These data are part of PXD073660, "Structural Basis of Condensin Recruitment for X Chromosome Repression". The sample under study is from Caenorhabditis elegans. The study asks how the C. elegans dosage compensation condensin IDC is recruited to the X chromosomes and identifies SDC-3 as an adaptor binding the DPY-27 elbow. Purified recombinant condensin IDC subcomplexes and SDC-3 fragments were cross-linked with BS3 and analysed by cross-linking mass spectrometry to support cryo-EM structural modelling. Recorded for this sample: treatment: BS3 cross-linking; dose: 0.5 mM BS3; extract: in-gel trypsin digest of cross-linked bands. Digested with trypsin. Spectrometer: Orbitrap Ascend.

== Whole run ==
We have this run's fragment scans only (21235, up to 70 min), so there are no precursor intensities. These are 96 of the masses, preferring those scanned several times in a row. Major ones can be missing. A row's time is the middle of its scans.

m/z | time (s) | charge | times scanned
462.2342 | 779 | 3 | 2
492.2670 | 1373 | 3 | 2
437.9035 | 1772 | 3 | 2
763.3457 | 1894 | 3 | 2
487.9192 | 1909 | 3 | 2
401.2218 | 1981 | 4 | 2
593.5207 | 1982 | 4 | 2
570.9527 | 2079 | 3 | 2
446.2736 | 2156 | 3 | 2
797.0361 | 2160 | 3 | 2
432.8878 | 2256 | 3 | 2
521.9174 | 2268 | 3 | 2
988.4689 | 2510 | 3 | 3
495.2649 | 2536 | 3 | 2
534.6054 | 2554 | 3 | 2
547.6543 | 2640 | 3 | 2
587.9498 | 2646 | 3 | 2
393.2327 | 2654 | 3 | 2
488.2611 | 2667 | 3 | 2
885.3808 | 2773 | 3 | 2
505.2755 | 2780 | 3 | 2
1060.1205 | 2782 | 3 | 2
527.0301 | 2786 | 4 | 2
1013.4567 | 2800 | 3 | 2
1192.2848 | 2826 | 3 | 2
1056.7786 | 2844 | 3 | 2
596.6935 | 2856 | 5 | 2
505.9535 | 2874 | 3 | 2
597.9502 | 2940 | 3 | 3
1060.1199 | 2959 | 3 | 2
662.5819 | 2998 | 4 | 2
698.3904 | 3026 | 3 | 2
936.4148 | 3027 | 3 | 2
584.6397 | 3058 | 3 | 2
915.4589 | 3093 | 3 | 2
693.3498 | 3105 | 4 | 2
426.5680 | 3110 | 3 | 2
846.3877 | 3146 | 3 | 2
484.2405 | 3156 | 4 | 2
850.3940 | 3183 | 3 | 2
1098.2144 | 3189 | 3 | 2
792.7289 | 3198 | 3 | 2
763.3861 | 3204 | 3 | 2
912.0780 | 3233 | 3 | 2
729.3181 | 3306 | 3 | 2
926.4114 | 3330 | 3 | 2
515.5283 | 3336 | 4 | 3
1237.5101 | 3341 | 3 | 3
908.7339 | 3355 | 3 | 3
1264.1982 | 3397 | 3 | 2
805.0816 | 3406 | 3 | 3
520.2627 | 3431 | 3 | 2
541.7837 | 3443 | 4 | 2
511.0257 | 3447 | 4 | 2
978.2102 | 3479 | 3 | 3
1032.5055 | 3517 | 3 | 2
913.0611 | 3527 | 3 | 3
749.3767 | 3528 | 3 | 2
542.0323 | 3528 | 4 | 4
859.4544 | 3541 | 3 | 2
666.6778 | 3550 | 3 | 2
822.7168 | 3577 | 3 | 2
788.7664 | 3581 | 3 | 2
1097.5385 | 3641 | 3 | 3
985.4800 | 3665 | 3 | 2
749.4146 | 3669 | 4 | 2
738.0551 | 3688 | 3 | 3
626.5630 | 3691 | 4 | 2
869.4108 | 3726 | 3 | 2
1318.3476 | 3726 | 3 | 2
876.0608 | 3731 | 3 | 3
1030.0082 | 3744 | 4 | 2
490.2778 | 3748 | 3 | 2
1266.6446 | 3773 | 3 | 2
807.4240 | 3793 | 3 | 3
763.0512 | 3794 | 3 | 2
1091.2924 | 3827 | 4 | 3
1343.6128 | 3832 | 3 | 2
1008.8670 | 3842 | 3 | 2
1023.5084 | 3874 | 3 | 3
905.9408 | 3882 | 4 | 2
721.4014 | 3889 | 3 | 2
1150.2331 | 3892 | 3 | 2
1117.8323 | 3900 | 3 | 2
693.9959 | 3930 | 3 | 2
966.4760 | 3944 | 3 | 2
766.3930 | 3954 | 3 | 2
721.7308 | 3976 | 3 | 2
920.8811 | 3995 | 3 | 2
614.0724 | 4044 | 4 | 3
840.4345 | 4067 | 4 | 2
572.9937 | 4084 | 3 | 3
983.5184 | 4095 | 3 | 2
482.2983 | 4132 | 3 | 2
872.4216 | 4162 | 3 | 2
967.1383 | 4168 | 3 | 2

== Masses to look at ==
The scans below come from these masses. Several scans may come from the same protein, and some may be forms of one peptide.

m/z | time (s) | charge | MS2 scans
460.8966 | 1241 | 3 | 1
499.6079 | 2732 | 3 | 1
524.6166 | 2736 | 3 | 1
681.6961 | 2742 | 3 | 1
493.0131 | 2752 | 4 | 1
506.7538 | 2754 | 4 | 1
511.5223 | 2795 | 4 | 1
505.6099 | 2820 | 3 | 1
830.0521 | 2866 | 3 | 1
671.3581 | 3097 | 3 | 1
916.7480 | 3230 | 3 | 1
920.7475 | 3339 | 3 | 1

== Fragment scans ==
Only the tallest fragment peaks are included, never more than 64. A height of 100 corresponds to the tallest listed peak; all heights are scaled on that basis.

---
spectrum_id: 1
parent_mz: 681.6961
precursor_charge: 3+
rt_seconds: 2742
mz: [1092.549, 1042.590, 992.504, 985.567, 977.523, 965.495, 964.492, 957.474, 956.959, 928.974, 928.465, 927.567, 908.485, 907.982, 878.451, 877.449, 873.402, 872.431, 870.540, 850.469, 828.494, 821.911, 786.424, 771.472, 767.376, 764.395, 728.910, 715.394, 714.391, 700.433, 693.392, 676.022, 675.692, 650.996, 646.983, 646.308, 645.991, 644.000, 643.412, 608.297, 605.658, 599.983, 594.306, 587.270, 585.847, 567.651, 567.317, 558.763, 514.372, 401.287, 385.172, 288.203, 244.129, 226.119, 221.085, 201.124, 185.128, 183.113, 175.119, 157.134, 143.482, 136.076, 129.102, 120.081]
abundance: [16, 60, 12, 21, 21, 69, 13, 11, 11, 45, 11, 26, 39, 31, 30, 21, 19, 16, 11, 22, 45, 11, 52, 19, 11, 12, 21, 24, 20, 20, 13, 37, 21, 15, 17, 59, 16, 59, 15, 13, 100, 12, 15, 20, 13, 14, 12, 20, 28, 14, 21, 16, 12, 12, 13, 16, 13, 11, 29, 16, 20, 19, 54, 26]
Suggested sequence: IDDKDASQKDVQE[Carbamidomethyl]LLLR
Estimated probability: 0.70
Source protein: Chromosome condensation protein dpy-27 (dpy-27, P48996), if the peptide is right
Assigned peaks:
- y1, 175.119
- a2, 201.124
- internal-DK, 244.129
- y2, 288.203
- y3, 401.287
- y4, 514.372
- b10(2+), 558.763
- y14(3+), 567.317
- y14(3+) M+1, 567.651
- y9(2+), 585.847
- b5, 587.270
- y15(3+), 605.658
- b11(2+), 608.297
- y16(3+), 644.000
- precursor-H2O(3+), 675.692
- precursor-NH3(3+), 676.022
- y11(2+), 693.392
- y5, 700.433
- y12(2+), 728.910
- y13(2+), 786.424
- y6, 828.494
- y14(2+), 850.469
- b8, 873.402
- b15(2+), 878.451
- y15(2+), 907.982
- y15(2+) M+1, 908.485
- y7, 927.567
- y16(2+), 965.495
- y8, 1042.590

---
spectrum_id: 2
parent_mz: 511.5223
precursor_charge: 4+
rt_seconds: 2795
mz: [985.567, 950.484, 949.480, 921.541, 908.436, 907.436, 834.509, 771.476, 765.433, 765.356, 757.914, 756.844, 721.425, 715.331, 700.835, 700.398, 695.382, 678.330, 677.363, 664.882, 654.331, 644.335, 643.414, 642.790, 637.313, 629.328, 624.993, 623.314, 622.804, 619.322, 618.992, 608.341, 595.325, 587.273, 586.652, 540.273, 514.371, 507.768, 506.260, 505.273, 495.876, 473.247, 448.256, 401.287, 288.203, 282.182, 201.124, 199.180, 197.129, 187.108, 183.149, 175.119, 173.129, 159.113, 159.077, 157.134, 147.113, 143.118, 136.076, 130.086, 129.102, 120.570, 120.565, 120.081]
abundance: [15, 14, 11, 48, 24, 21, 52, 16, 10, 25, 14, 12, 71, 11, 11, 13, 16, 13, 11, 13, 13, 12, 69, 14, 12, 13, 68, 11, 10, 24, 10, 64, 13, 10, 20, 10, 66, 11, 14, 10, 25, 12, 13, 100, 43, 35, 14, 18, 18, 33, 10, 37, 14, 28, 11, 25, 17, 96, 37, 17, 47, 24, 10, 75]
Suggested sequence: [Carbamidomethyl]-IDDKDASQKDVQELLLR
Estimated probability: 0.30
Next best: IDDK[Carbamidomethyl]DASQKDVQELLLR, probability 0.30; ID[Carbamidomethyl]DKDASQKDVQELLLR, probability 0.10; IDD[Carbamidomethyl]KDASQKDVQELLLR, probability 0.10
Same sequence; the site is what is uncertain.
Source protein: Chromosome condensation protein dpy-27 (dpy-27, P48996)
Assigned peaks (best match):
- a1, 143.118
- y1, 175.119
- y2, 288.203
- y3, 401.287
- y4, 514.371
- y15(3+), 586.652
- b10(2+), 587.273
- y16(3+), 624.993
- y5, 643.414
- y11(2+), 664.882
- y12(2+), 700.398
- b12(2+), 700.835
- b6, 715.331
- b13-NH3(2+), 756.844
- y13(2+), 757.914
- b13(2+), 765.356
- y6, 771.476
- y8, 985.567

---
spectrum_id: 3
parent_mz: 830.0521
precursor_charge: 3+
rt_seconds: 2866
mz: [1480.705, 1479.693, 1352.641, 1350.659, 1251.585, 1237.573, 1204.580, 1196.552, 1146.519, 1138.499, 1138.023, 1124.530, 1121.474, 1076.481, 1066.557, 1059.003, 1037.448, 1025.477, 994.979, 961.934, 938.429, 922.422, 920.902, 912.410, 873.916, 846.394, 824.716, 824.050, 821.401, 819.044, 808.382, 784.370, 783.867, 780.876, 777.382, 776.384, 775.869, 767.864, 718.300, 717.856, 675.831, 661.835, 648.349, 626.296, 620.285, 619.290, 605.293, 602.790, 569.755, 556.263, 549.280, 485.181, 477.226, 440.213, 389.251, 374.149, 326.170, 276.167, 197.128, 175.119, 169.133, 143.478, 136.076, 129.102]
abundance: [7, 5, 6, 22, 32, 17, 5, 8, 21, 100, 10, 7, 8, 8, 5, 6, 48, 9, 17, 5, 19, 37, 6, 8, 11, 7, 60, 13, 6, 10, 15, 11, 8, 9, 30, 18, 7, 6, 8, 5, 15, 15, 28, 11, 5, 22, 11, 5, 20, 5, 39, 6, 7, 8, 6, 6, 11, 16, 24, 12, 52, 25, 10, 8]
Suggested sequence: PVENYDKYEVLTDNC[Carbamidomethyl]VC[Carbamidomethyl]ITR
Estimated probability: 0.99
Source protein: Chromosome condensation protein dpy-27 (dpy-27, P48996)
Assigned peaks:
- imm. Y, 136.076
- a2, 169.133
- y1, 175.119
- b2, 197.128
- y2, 276.167
- b3, 326.170
- internal-NC[Carbamidomethyl]V, 374.149
- y3, 389.251
- b4, 440.213
- y4, 549.280
- b9(2+), 569.755
- b10(2+), 619.290
- y10(2+), 626.296
- y5, 648.349
- b11(2+), 675.831
- b6, 718.300
- b13(2+), 783.867
- b13(2+) M+1, 784.370
- y6, 808.382
- precursor-H2O(3+), 824.050
- b7, 846.394
- b15(2+), 920.902
- y7, 922.422
- b16-NH3(2+), 961.934
- y8, 1037.448
- b9-NH3, 1121.474
- b9, 1138.499
- y18(2+), 1146.519
- b10, 1237.573
- y10, 1251.585
- b11, 1350.659
- y12, 1479.693
- y12 M+1, 1480.705

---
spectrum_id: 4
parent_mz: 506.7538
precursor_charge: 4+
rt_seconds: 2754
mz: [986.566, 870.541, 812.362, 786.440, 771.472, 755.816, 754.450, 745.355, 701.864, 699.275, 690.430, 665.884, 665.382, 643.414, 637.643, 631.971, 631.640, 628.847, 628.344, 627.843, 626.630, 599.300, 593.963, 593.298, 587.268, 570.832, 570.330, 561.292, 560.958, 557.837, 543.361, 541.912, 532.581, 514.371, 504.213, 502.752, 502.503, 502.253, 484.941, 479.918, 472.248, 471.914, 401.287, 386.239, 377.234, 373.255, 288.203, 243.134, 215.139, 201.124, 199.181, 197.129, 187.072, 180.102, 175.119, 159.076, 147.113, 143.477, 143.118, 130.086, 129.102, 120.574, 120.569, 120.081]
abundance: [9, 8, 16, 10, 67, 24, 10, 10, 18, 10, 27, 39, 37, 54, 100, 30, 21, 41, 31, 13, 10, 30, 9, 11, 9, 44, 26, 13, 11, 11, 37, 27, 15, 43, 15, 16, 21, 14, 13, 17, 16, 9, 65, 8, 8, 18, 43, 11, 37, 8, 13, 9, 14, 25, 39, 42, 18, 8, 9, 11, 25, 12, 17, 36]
Suggested sequence: no confident match

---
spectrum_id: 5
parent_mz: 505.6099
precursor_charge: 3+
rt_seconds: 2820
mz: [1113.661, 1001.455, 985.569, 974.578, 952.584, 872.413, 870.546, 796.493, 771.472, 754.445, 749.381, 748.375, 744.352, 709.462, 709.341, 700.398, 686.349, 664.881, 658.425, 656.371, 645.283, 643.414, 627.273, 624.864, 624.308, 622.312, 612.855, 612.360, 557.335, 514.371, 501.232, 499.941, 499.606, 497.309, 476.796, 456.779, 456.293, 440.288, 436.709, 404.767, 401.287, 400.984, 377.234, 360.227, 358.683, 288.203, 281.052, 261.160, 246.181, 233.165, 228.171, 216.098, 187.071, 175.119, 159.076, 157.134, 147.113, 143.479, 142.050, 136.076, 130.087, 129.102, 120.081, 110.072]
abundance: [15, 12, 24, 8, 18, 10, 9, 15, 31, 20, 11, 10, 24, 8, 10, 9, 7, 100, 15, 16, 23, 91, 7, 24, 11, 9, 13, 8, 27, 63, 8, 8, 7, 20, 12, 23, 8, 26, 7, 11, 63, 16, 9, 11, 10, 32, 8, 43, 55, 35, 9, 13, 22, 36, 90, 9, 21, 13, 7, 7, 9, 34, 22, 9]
Suggested sequence: DASQKDVQELLLR
Estimated probability: 0.99
Source protein: Chromosome condensation protein dpy-27 (dpy-27, P48996)
Assigned peaks:
- a2, 159.076
- y1, 175.119
- b2, 187.071
- internal-SQ, 216.098
- y2, 288.203
- y6-H2O(2+), 377.234
- y3, 401.287
- b8(2+), 436.709
- precursor-H2O(3+), 499.606
- precursor-NH3(3+), 499.941
- b9(2+), 501.232
- y4, 514.371
- y9(2+), 557.335
- y10-H2O(2+), 612.360
- y10-NH3(2+), 612.855
- b6-H2O, 627.273
- y5, 643.414
- b6, 645.283
- y11-NH3(2+), 656.371
- y11(2+), 664.881
- y12(2+), 700.398
- b7, 744.352
- y6-NH3, 754.445
- y6, 771.472
- y7, 870.546
- b8, 872.413
- y8, 985.569
- b9, 1001.455
- y9, 1113.661

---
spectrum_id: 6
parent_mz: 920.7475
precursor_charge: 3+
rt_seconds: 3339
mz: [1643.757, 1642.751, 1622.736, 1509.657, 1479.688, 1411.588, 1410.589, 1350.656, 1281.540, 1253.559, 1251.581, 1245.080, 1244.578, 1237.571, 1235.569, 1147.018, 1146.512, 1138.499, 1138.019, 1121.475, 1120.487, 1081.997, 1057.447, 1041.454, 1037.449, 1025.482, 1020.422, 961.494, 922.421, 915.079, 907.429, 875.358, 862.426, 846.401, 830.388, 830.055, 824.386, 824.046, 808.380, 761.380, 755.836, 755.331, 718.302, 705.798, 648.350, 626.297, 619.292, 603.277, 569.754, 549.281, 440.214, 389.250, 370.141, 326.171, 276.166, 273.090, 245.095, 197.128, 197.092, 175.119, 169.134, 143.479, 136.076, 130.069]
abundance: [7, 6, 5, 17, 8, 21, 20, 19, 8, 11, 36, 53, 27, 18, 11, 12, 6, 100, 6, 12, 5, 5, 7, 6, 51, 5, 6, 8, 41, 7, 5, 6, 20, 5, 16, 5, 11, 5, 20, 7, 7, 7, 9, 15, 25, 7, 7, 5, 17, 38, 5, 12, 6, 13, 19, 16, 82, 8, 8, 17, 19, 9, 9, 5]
Relative to scan 3, this peptide measures about 272.09 Da heavier. Recurring here: that scan's y5, y6, y7, y8, y10, y10(2+), y12 and y18(2+). Shifted by that mass, divided by the ion's charge: scan 3's b9 to 1410.589 (b11 here), b9(2+) to 705.798 (b11(2+) here), b10 to 1509.657 (b12 here), b10(2+) to 755.331 (b12(2+) here), b11 to 1622.736 (b13 here).
Suggested sequence: [Delta:H(2)C(2)]-DMPVENYDKYEVLTDNC[Carbamidomethyl]VC[Carbamidomethyl]ITR
Estimated probability: 0.65
Source protein: Chromosome condensation protein dpy-27 (dpy-27, P48996), if the peptide is right
Assigned peaks:
- imm. Y, 136.076
- internal-PV-CO, 169.134
- y1, 175.119
- internal-PV, 197.128
- a2, 245.095
- b2, 273.090
- y2, 276.166
- internal-PVE, 326.171
- b3, 370.141
- y3, 389.250
- internal-PVEN, 440.214
- y4, 549.281
- y9(2+), 569.754
- internal-PVENY, 603.277
- y10(2+), 626.297
- y5, 648.350
- b11(2+), 705.798
- internal-PVENYD, 718.302
- b12(2+), 755.331
- b12(2+) M+1, 755.836
- y6, 808.380
- y20(3+), 830.055
- b7, 875.358
- precursor-NH3(3+), 915.079
- y7, 922.421
- y8-NH3, 1020.422
- y8, 1037.449
- y17(2+), 1081.997
- y9-H2O, 1120.487
- y9-NH3, 1121.475
- y9, 1138.499
- y18(2+), 1146.512
- y18(2+) M+1, 1147.018
- y20-H2O(2+), 1235.569
- y20(2+), 1244.578
- y20(2+) M+1, 1245.080
- y10, 1251.581
- a10, 1253.559
- b10, 1281.540
- y11, 1350.656
- b11, 1410.589
- b11 M+1, 1411.588
- y12, 1479.688
- b12, 1509.657
- b13, 1622.736
- y13, 1642.751
- y13 M+1, 1643.757

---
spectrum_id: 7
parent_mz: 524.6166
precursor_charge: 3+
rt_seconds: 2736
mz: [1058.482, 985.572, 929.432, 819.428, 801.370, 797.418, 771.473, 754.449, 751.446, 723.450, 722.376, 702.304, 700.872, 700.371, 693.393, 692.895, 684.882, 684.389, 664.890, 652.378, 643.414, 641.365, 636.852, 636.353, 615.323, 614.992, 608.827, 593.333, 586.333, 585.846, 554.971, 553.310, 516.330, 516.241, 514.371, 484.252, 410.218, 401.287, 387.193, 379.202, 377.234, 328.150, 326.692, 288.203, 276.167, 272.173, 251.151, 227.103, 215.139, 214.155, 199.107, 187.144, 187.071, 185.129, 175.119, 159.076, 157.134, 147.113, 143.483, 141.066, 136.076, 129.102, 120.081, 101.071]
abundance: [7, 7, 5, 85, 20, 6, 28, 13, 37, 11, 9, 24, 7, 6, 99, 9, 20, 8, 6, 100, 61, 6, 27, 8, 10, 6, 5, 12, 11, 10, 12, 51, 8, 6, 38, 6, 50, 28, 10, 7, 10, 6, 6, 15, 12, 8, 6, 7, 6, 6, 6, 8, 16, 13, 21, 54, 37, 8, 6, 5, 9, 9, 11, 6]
Against scan 5, the neutral mass is about 57.02 Da heavier. Shared peaks include that scan's b2, y1, y2, y3, y4, y5, y6 and y8. Shifted by that mass, divided by the ion's charge: that scan's b6 to 702.304, b7 to 801.370, b8 to 929.432, b9 to 1058.482, y9(2+) to 585.846.
Suggested sequence: DASQK[Carbamidomethyl]DVQELLLR
Estimated probability: 0.85
Next best: DASQKD[Carbamidomethyl]VQELLLR, probability 0.05
Same sequence; the site is what is uncertain.
Source protein: Chromosome condensation protein dpy-27 (dpy-27, P48996)
Assigned peaks (best match):
- imm. Q, 101.071
- a2, 159.076
- y1, 175.119
- b2, 187.071
- y2, 288.203
- y6-H2O(2+), 377.234
- y3, 401.287
- y4, 514.371
- internal-SQK[Carbamidomethyl]D, 516.241
- y9(2+), 585.846
- y10-NH3(2+), 641.365
- y5, 643.414
- y11-H2O(2+), 684.389
- y11-NH3(2+), 684.882
- y11(2+), 693.393
- b6, 702.304
- y6-NH3, 754.449
- y6, 771.473
- b7, 801.370
- b8, 929.432
- y8, 985.572
- b9, 1058.482

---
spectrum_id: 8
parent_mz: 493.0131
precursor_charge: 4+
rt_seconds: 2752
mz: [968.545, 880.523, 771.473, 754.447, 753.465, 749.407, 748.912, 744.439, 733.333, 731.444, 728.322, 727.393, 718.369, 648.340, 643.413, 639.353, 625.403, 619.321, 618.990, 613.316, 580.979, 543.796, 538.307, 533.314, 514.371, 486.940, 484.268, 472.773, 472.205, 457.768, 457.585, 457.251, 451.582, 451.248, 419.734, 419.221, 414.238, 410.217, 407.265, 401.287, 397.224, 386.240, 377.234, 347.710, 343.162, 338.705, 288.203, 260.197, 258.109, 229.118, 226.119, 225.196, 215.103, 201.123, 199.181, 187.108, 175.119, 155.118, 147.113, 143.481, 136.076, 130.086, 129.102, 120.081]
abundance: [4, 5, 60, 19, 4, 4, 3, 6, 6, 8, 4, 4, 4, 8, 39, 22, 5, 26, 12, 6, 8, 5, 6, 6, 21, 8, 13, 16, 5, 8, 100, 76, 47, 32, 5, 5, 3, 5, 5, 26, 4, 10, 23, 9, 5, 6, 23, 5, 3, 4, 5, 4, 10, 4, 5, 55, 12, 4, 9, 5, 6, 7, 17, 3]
Relative to scan 7, the neutral mass is about 397.20 Da heavier. Shared peaks include that scan's y1, y2, y3, y4, y5 and y6.
Suggested sequence: IDDKDASQ[Ammonia-loss]KDVQELLLR
Estimated probability: 0.55
Source protein: Chromosome condensation protein dpy-27 (dpy-27, P48996), if the peptide is right
Assigned peaks:
- y1, 175.119
- a2, 201.123
- b2, 229.118
- y2, 288.203
- internal-DVQ, 343.162
- y6-H2O(2+), 377.234
- y6(2+), 386.240
- y3, 401.287
- internal-DVQE, 472.205
- y4, 514.371
- y15(3+), 580.979
- y16(3+), 619.321
- y5-H2O, 625.403
- y5, 643.413
- y6-H2O, 753.465
- y6-NH3, 754.447
- y6, 771.473
- y8-NH3, 968.545

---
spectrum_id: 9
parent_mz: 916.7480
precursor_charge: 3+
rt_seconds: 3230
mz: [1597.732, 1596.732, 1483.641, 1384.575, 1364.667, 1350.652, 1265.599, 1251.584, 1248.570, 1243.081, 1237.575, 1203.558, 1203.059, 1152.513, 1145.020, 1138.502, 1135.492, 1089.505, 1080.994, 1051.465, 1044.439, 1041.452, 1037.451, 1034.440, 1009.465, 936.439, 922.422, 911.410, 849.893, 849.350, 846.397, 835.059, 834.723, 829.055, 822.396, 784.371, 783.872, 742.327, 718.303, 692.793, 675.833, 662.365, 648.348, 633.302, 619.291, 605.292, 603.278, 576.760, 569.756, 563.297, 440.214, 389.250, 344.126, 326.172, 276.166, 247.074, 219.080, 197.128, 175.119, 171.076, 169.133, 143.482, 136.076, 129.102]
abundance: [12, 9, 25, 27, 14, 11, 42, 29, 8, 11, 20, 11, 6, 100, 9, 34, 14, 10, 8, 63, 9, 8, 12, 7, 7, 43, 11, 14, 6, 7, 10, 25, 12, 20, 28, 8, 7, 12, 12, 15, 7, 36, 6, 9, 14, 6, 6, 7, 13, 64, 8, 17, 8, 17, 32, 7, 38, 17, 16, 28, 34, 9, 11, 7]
Against scan 3, this peptide measures about 260.09 Da heavier. Recurring here: scan 3's y1, y2 and y3.
Suggested sequence: DMPVENYDKYEVLTDNC[Carbamidomethyl]VC[Propionamide]ITR
Estimated probability: 0.90
Source protein: Chromosome condensation protein dpy-27 (dpy-27, P48996)
Assigned peaks:
- imm. Y, 136.076
- internal-PV-CO, 169.133
- y1, 175.119
- internal-PV, 197.128
- a2, 219.080
- b2, 247.074
- y2, 276.166
- internal-PVE, 326.172
- b3, 344.126
- y3, 389.250
- internal-PVEN, 440.214
- y4, 563.297
- y9(2+), 576.760
- internal-PVENY, 603.278
- y10(2+), 633.302
- y5, 662.365
- b11(2+), 692.793
- internal-PVENYD, 718.303
- b12(2+), 742.327
- y6, 822.396
- y20(3+), 834.723
- y20(3+) M+1, 835.059
- b7, 849.350
- y7, 936.439
- y8-NH3, 1034.440
- y8, 1051.465
- y9-NH3, 1135.492
- y18-NH3(2+), 1145.020
- y9, 1152.513
- y19(2+), 1203.059
- y19(2+) M+1, 1203.558
- y20-NH3(2+), 1243.081
- y10-NH3, 1248.570
- y20(2+), 1251.584
- y10, 1265.599
- y11, 1364.667
- b11, 1384.575
- b12, 1483.641
- b13, 1596.732
- b13 M+1, 1597.732

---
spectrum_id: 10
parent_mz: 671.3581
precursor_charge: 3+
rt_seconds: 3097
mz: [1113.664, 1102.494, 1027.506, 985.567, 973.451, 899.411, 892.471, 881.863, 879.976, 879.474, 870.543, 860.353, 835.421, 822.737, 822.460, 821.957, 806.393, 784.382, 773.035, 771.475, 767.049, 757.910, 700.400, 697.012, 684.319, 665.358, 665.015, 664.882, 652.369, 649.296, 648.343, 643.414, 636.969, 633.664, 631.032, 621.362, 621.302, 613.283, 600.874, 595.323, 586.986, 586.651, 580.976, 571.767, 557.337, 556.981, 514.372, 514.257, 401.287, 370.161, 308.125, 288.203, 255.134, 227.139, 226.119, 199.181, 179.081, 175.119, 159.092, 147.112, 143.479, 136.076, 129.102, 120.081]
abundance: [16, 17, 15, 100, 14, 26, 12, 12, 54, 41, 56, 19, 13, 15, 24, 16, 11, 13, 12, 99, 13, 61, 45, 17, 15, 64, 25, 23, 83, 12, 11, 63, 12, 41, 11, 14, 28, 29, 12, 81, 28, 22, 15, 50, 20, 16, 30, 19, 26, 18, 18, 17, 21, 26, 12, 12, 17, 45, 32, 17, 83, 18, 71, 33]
Compared with scan 7, the neutral mass is about 440.22 Da heavier. The peaks in common include that scan's y1, y2, y3, y4, y5, y6 and y8.
Suggested sequence: [Delta:H(2)C(2)]-IDDKDASQKDVQELLLR
Estimated probability: 0.80
Source protein: Chromosome condensation protein dpy-27 (dpy-27, P48996), if the peptide is right
Assigned peaks:
- y1, 175.119
- a2, 227.139
- b2, 255.134
- y2, 288.203
- b3, 370.161
- y3, 401.287
- b9(2+), 514.257
- y4, 514.372
- y9(2+), 557.337
- b10(2+), 571.767
- y15(3+), 586.651
- y15(3+) M+1, 586.986
- b5, 613.283
- b11(2+), 621.302
- y10(2+), 621.362
- y5, 643.414
- y11(2+), 664.882
- precursor-H2O(3+), 665.358
- b6, 684.319
- y12(2+), 700.400
- y13(2+), 757.910
- y6, 771.475
- b14(2+), 806.393
- y14(2+), 821.957
- y14(2+) M+1, 822.460
- y7, 870.543
- y15(2+), 879.474
- y15(2+) M+1, 879.976
- b8, 899.411
- y8, 985.567
- b9, 1027.506
- y9, 1113.664

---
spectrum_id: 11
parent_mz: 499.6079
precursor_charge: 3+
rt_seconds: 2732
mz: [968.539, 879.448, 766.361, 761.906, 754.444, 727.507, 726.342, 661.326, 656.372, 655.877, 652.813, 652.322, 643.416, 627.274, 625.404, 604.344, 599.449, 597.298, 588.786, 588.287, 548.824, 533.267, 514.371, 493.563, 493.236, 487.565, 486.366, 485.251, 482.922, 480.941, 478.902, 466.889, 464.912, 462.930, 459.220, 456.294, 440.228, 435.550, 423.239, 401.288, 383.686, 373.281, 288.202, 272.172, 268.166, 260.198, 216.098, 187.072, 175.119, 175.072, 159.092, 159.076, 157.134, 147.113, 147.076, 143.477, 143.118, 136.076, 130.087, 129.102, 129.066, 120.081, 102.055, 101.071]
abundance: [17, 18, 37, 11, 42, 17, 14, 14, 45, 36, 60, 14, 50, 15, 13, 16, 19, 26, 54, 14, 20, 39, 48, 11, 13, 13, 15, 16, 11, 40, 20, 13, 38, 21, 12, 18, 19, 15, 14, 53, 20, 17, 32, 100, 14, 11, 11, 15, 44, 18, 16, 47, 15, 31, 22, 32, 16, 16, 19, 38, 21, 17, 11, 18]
Relative to scan 5, this peptide measures about 18.01 Da lighter. Shared peaks include scan 5's b2, y1, y2, y3, y4 and y5. Shifted by that mass, divided by the ion's charge: scan 5's b6 to 627.274, b7 to 726.342, y11(2+) to 655.877.
Suggested sequence: DAS[Dehydrated]QKDVQELLLR
Estimated probability: 0.50
Next best: DASQKD[Dehydrated]VQELLLR, probability 0.35
Same sequence; the site is what is uncertain.
Source protein: Chromosome condensation protein dpy-27 (dpy-27, P48996)
Assigned peaks (best match):
- imm. Q, 101.071
- imm. E, 102.055
- a2, 159.076
- y1, 175.119
- b2, 187.072
- y2, 288.202
- y3, 401.288
- y4, 514.371
- y9-NH3(2+), 548.824
- y5-H2O, 625.404
- b6, 627.274
- y5, 643.416
- y11(2+), 655.877
- b7, 726.342
- y6-NH3, 754.444
- y8-NH3, 968.539

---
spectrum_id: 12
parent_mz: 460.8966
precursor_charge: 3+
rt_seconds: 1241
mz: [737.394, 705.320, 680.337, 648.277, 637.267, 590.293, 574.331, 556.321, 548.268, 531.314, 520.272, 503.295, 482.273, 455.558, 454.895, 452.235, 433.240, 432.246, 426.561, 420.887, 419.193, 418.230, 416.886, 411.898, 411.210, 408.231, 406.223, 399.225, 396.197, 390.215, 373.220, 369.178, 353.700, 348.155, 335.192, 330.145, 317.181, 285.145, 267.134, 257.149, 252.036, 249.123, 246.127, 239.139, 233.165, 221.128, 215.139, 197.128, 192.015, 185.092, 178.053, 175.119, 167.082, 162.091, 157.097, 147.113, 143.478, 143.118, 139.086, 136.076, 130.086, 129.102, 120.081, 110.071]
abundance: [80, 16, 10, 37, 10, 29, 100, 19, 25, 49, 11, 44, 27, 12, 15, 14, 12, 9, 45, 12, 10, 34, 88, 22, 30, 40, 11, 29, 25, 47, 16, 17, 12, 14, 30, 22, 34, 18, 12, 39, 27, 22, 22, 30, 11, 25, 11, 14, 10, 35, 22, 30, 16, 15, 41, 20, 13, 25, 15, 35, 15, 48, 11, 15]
Suggested sequence: [Acetyl]-YRIDDKDASQK
Estimated probability: 0.30
Source protein: Chromosome condensation protein dpy-27 (dpy-27, P48996), if the peptide is right
Assigned peaks:
- y1-H2O, 129.102
- y1-NH3, 130.086
- imm. Y, 136.076
- y1, 147.113
- y7(2+), 396.197
- y4, 433.240
- precursor-H2O(3+), 454.895
- y5, 548.268
- b4, 590.293
- b5, 705.320

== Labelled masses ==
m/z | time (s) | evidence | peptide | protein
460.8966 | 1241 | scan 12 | [Acetyl]-YRIDDKDASQK (only a guess) | dpy-27, if the peptide is right
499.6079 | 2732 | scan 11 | DAS[Dehydrated]QKDVQELLLR (site uncertain) | dpy-27
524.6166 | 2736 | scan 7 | DASQK[Carbamidomethyl]DVQELLLR (site uncertain) | dpy-27
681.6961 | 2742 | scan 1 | IDDKDASQKDVQE[Carbamidomethyl]LLLR (uncertain) | dpy-27, if the peptide is right
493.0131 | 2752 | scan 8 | IDDKDASQ[Ammonia-loss]KDVQELLLR (uncertain) | dpy-27, if the peptide is right
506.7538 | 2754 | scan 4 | unknown | -
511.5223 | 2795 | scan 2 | [Carbamidomethyl]-IDDKDASQKDVQELLLR (site uncertain) | dpy-27
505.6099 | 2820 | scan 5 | DASQKDVQELLLR | dpy-27
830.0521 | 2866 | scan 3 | PVENYDKYEVLTDNC[Carbamidomethyl]VC[Carbamidomethyl]ITR | dpy-27
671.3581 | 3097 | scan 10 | [Delta:H(2)C(2)]-IDDKDASQKDVQELLLR (uncertain) | dpy-27, if the peptide is right
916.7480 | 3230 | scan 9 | DMPVENYDKYEVLTDNC[Carbamidomethyl]VC[Propionamide]ITR | dpy-27
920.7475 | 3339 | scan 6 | [Delta:H(2)C(2)]-DMPVENYDKYEVLTDNC[Carbamidomethyl]VC[Carbamidomethyl]ITR (uncertain) | dpy-27, if the peptide is right

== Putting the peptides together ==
- Scans 2, 3, 5, 7, 9 and 11: 4 peptides of Chromosome condensation protein dpy-27 (dpy-27, P48996). These scans cover residues 175-196 and 208-224 of its 1469 residues. Scans 1, 6, 8, 10 and 12 may belong here too.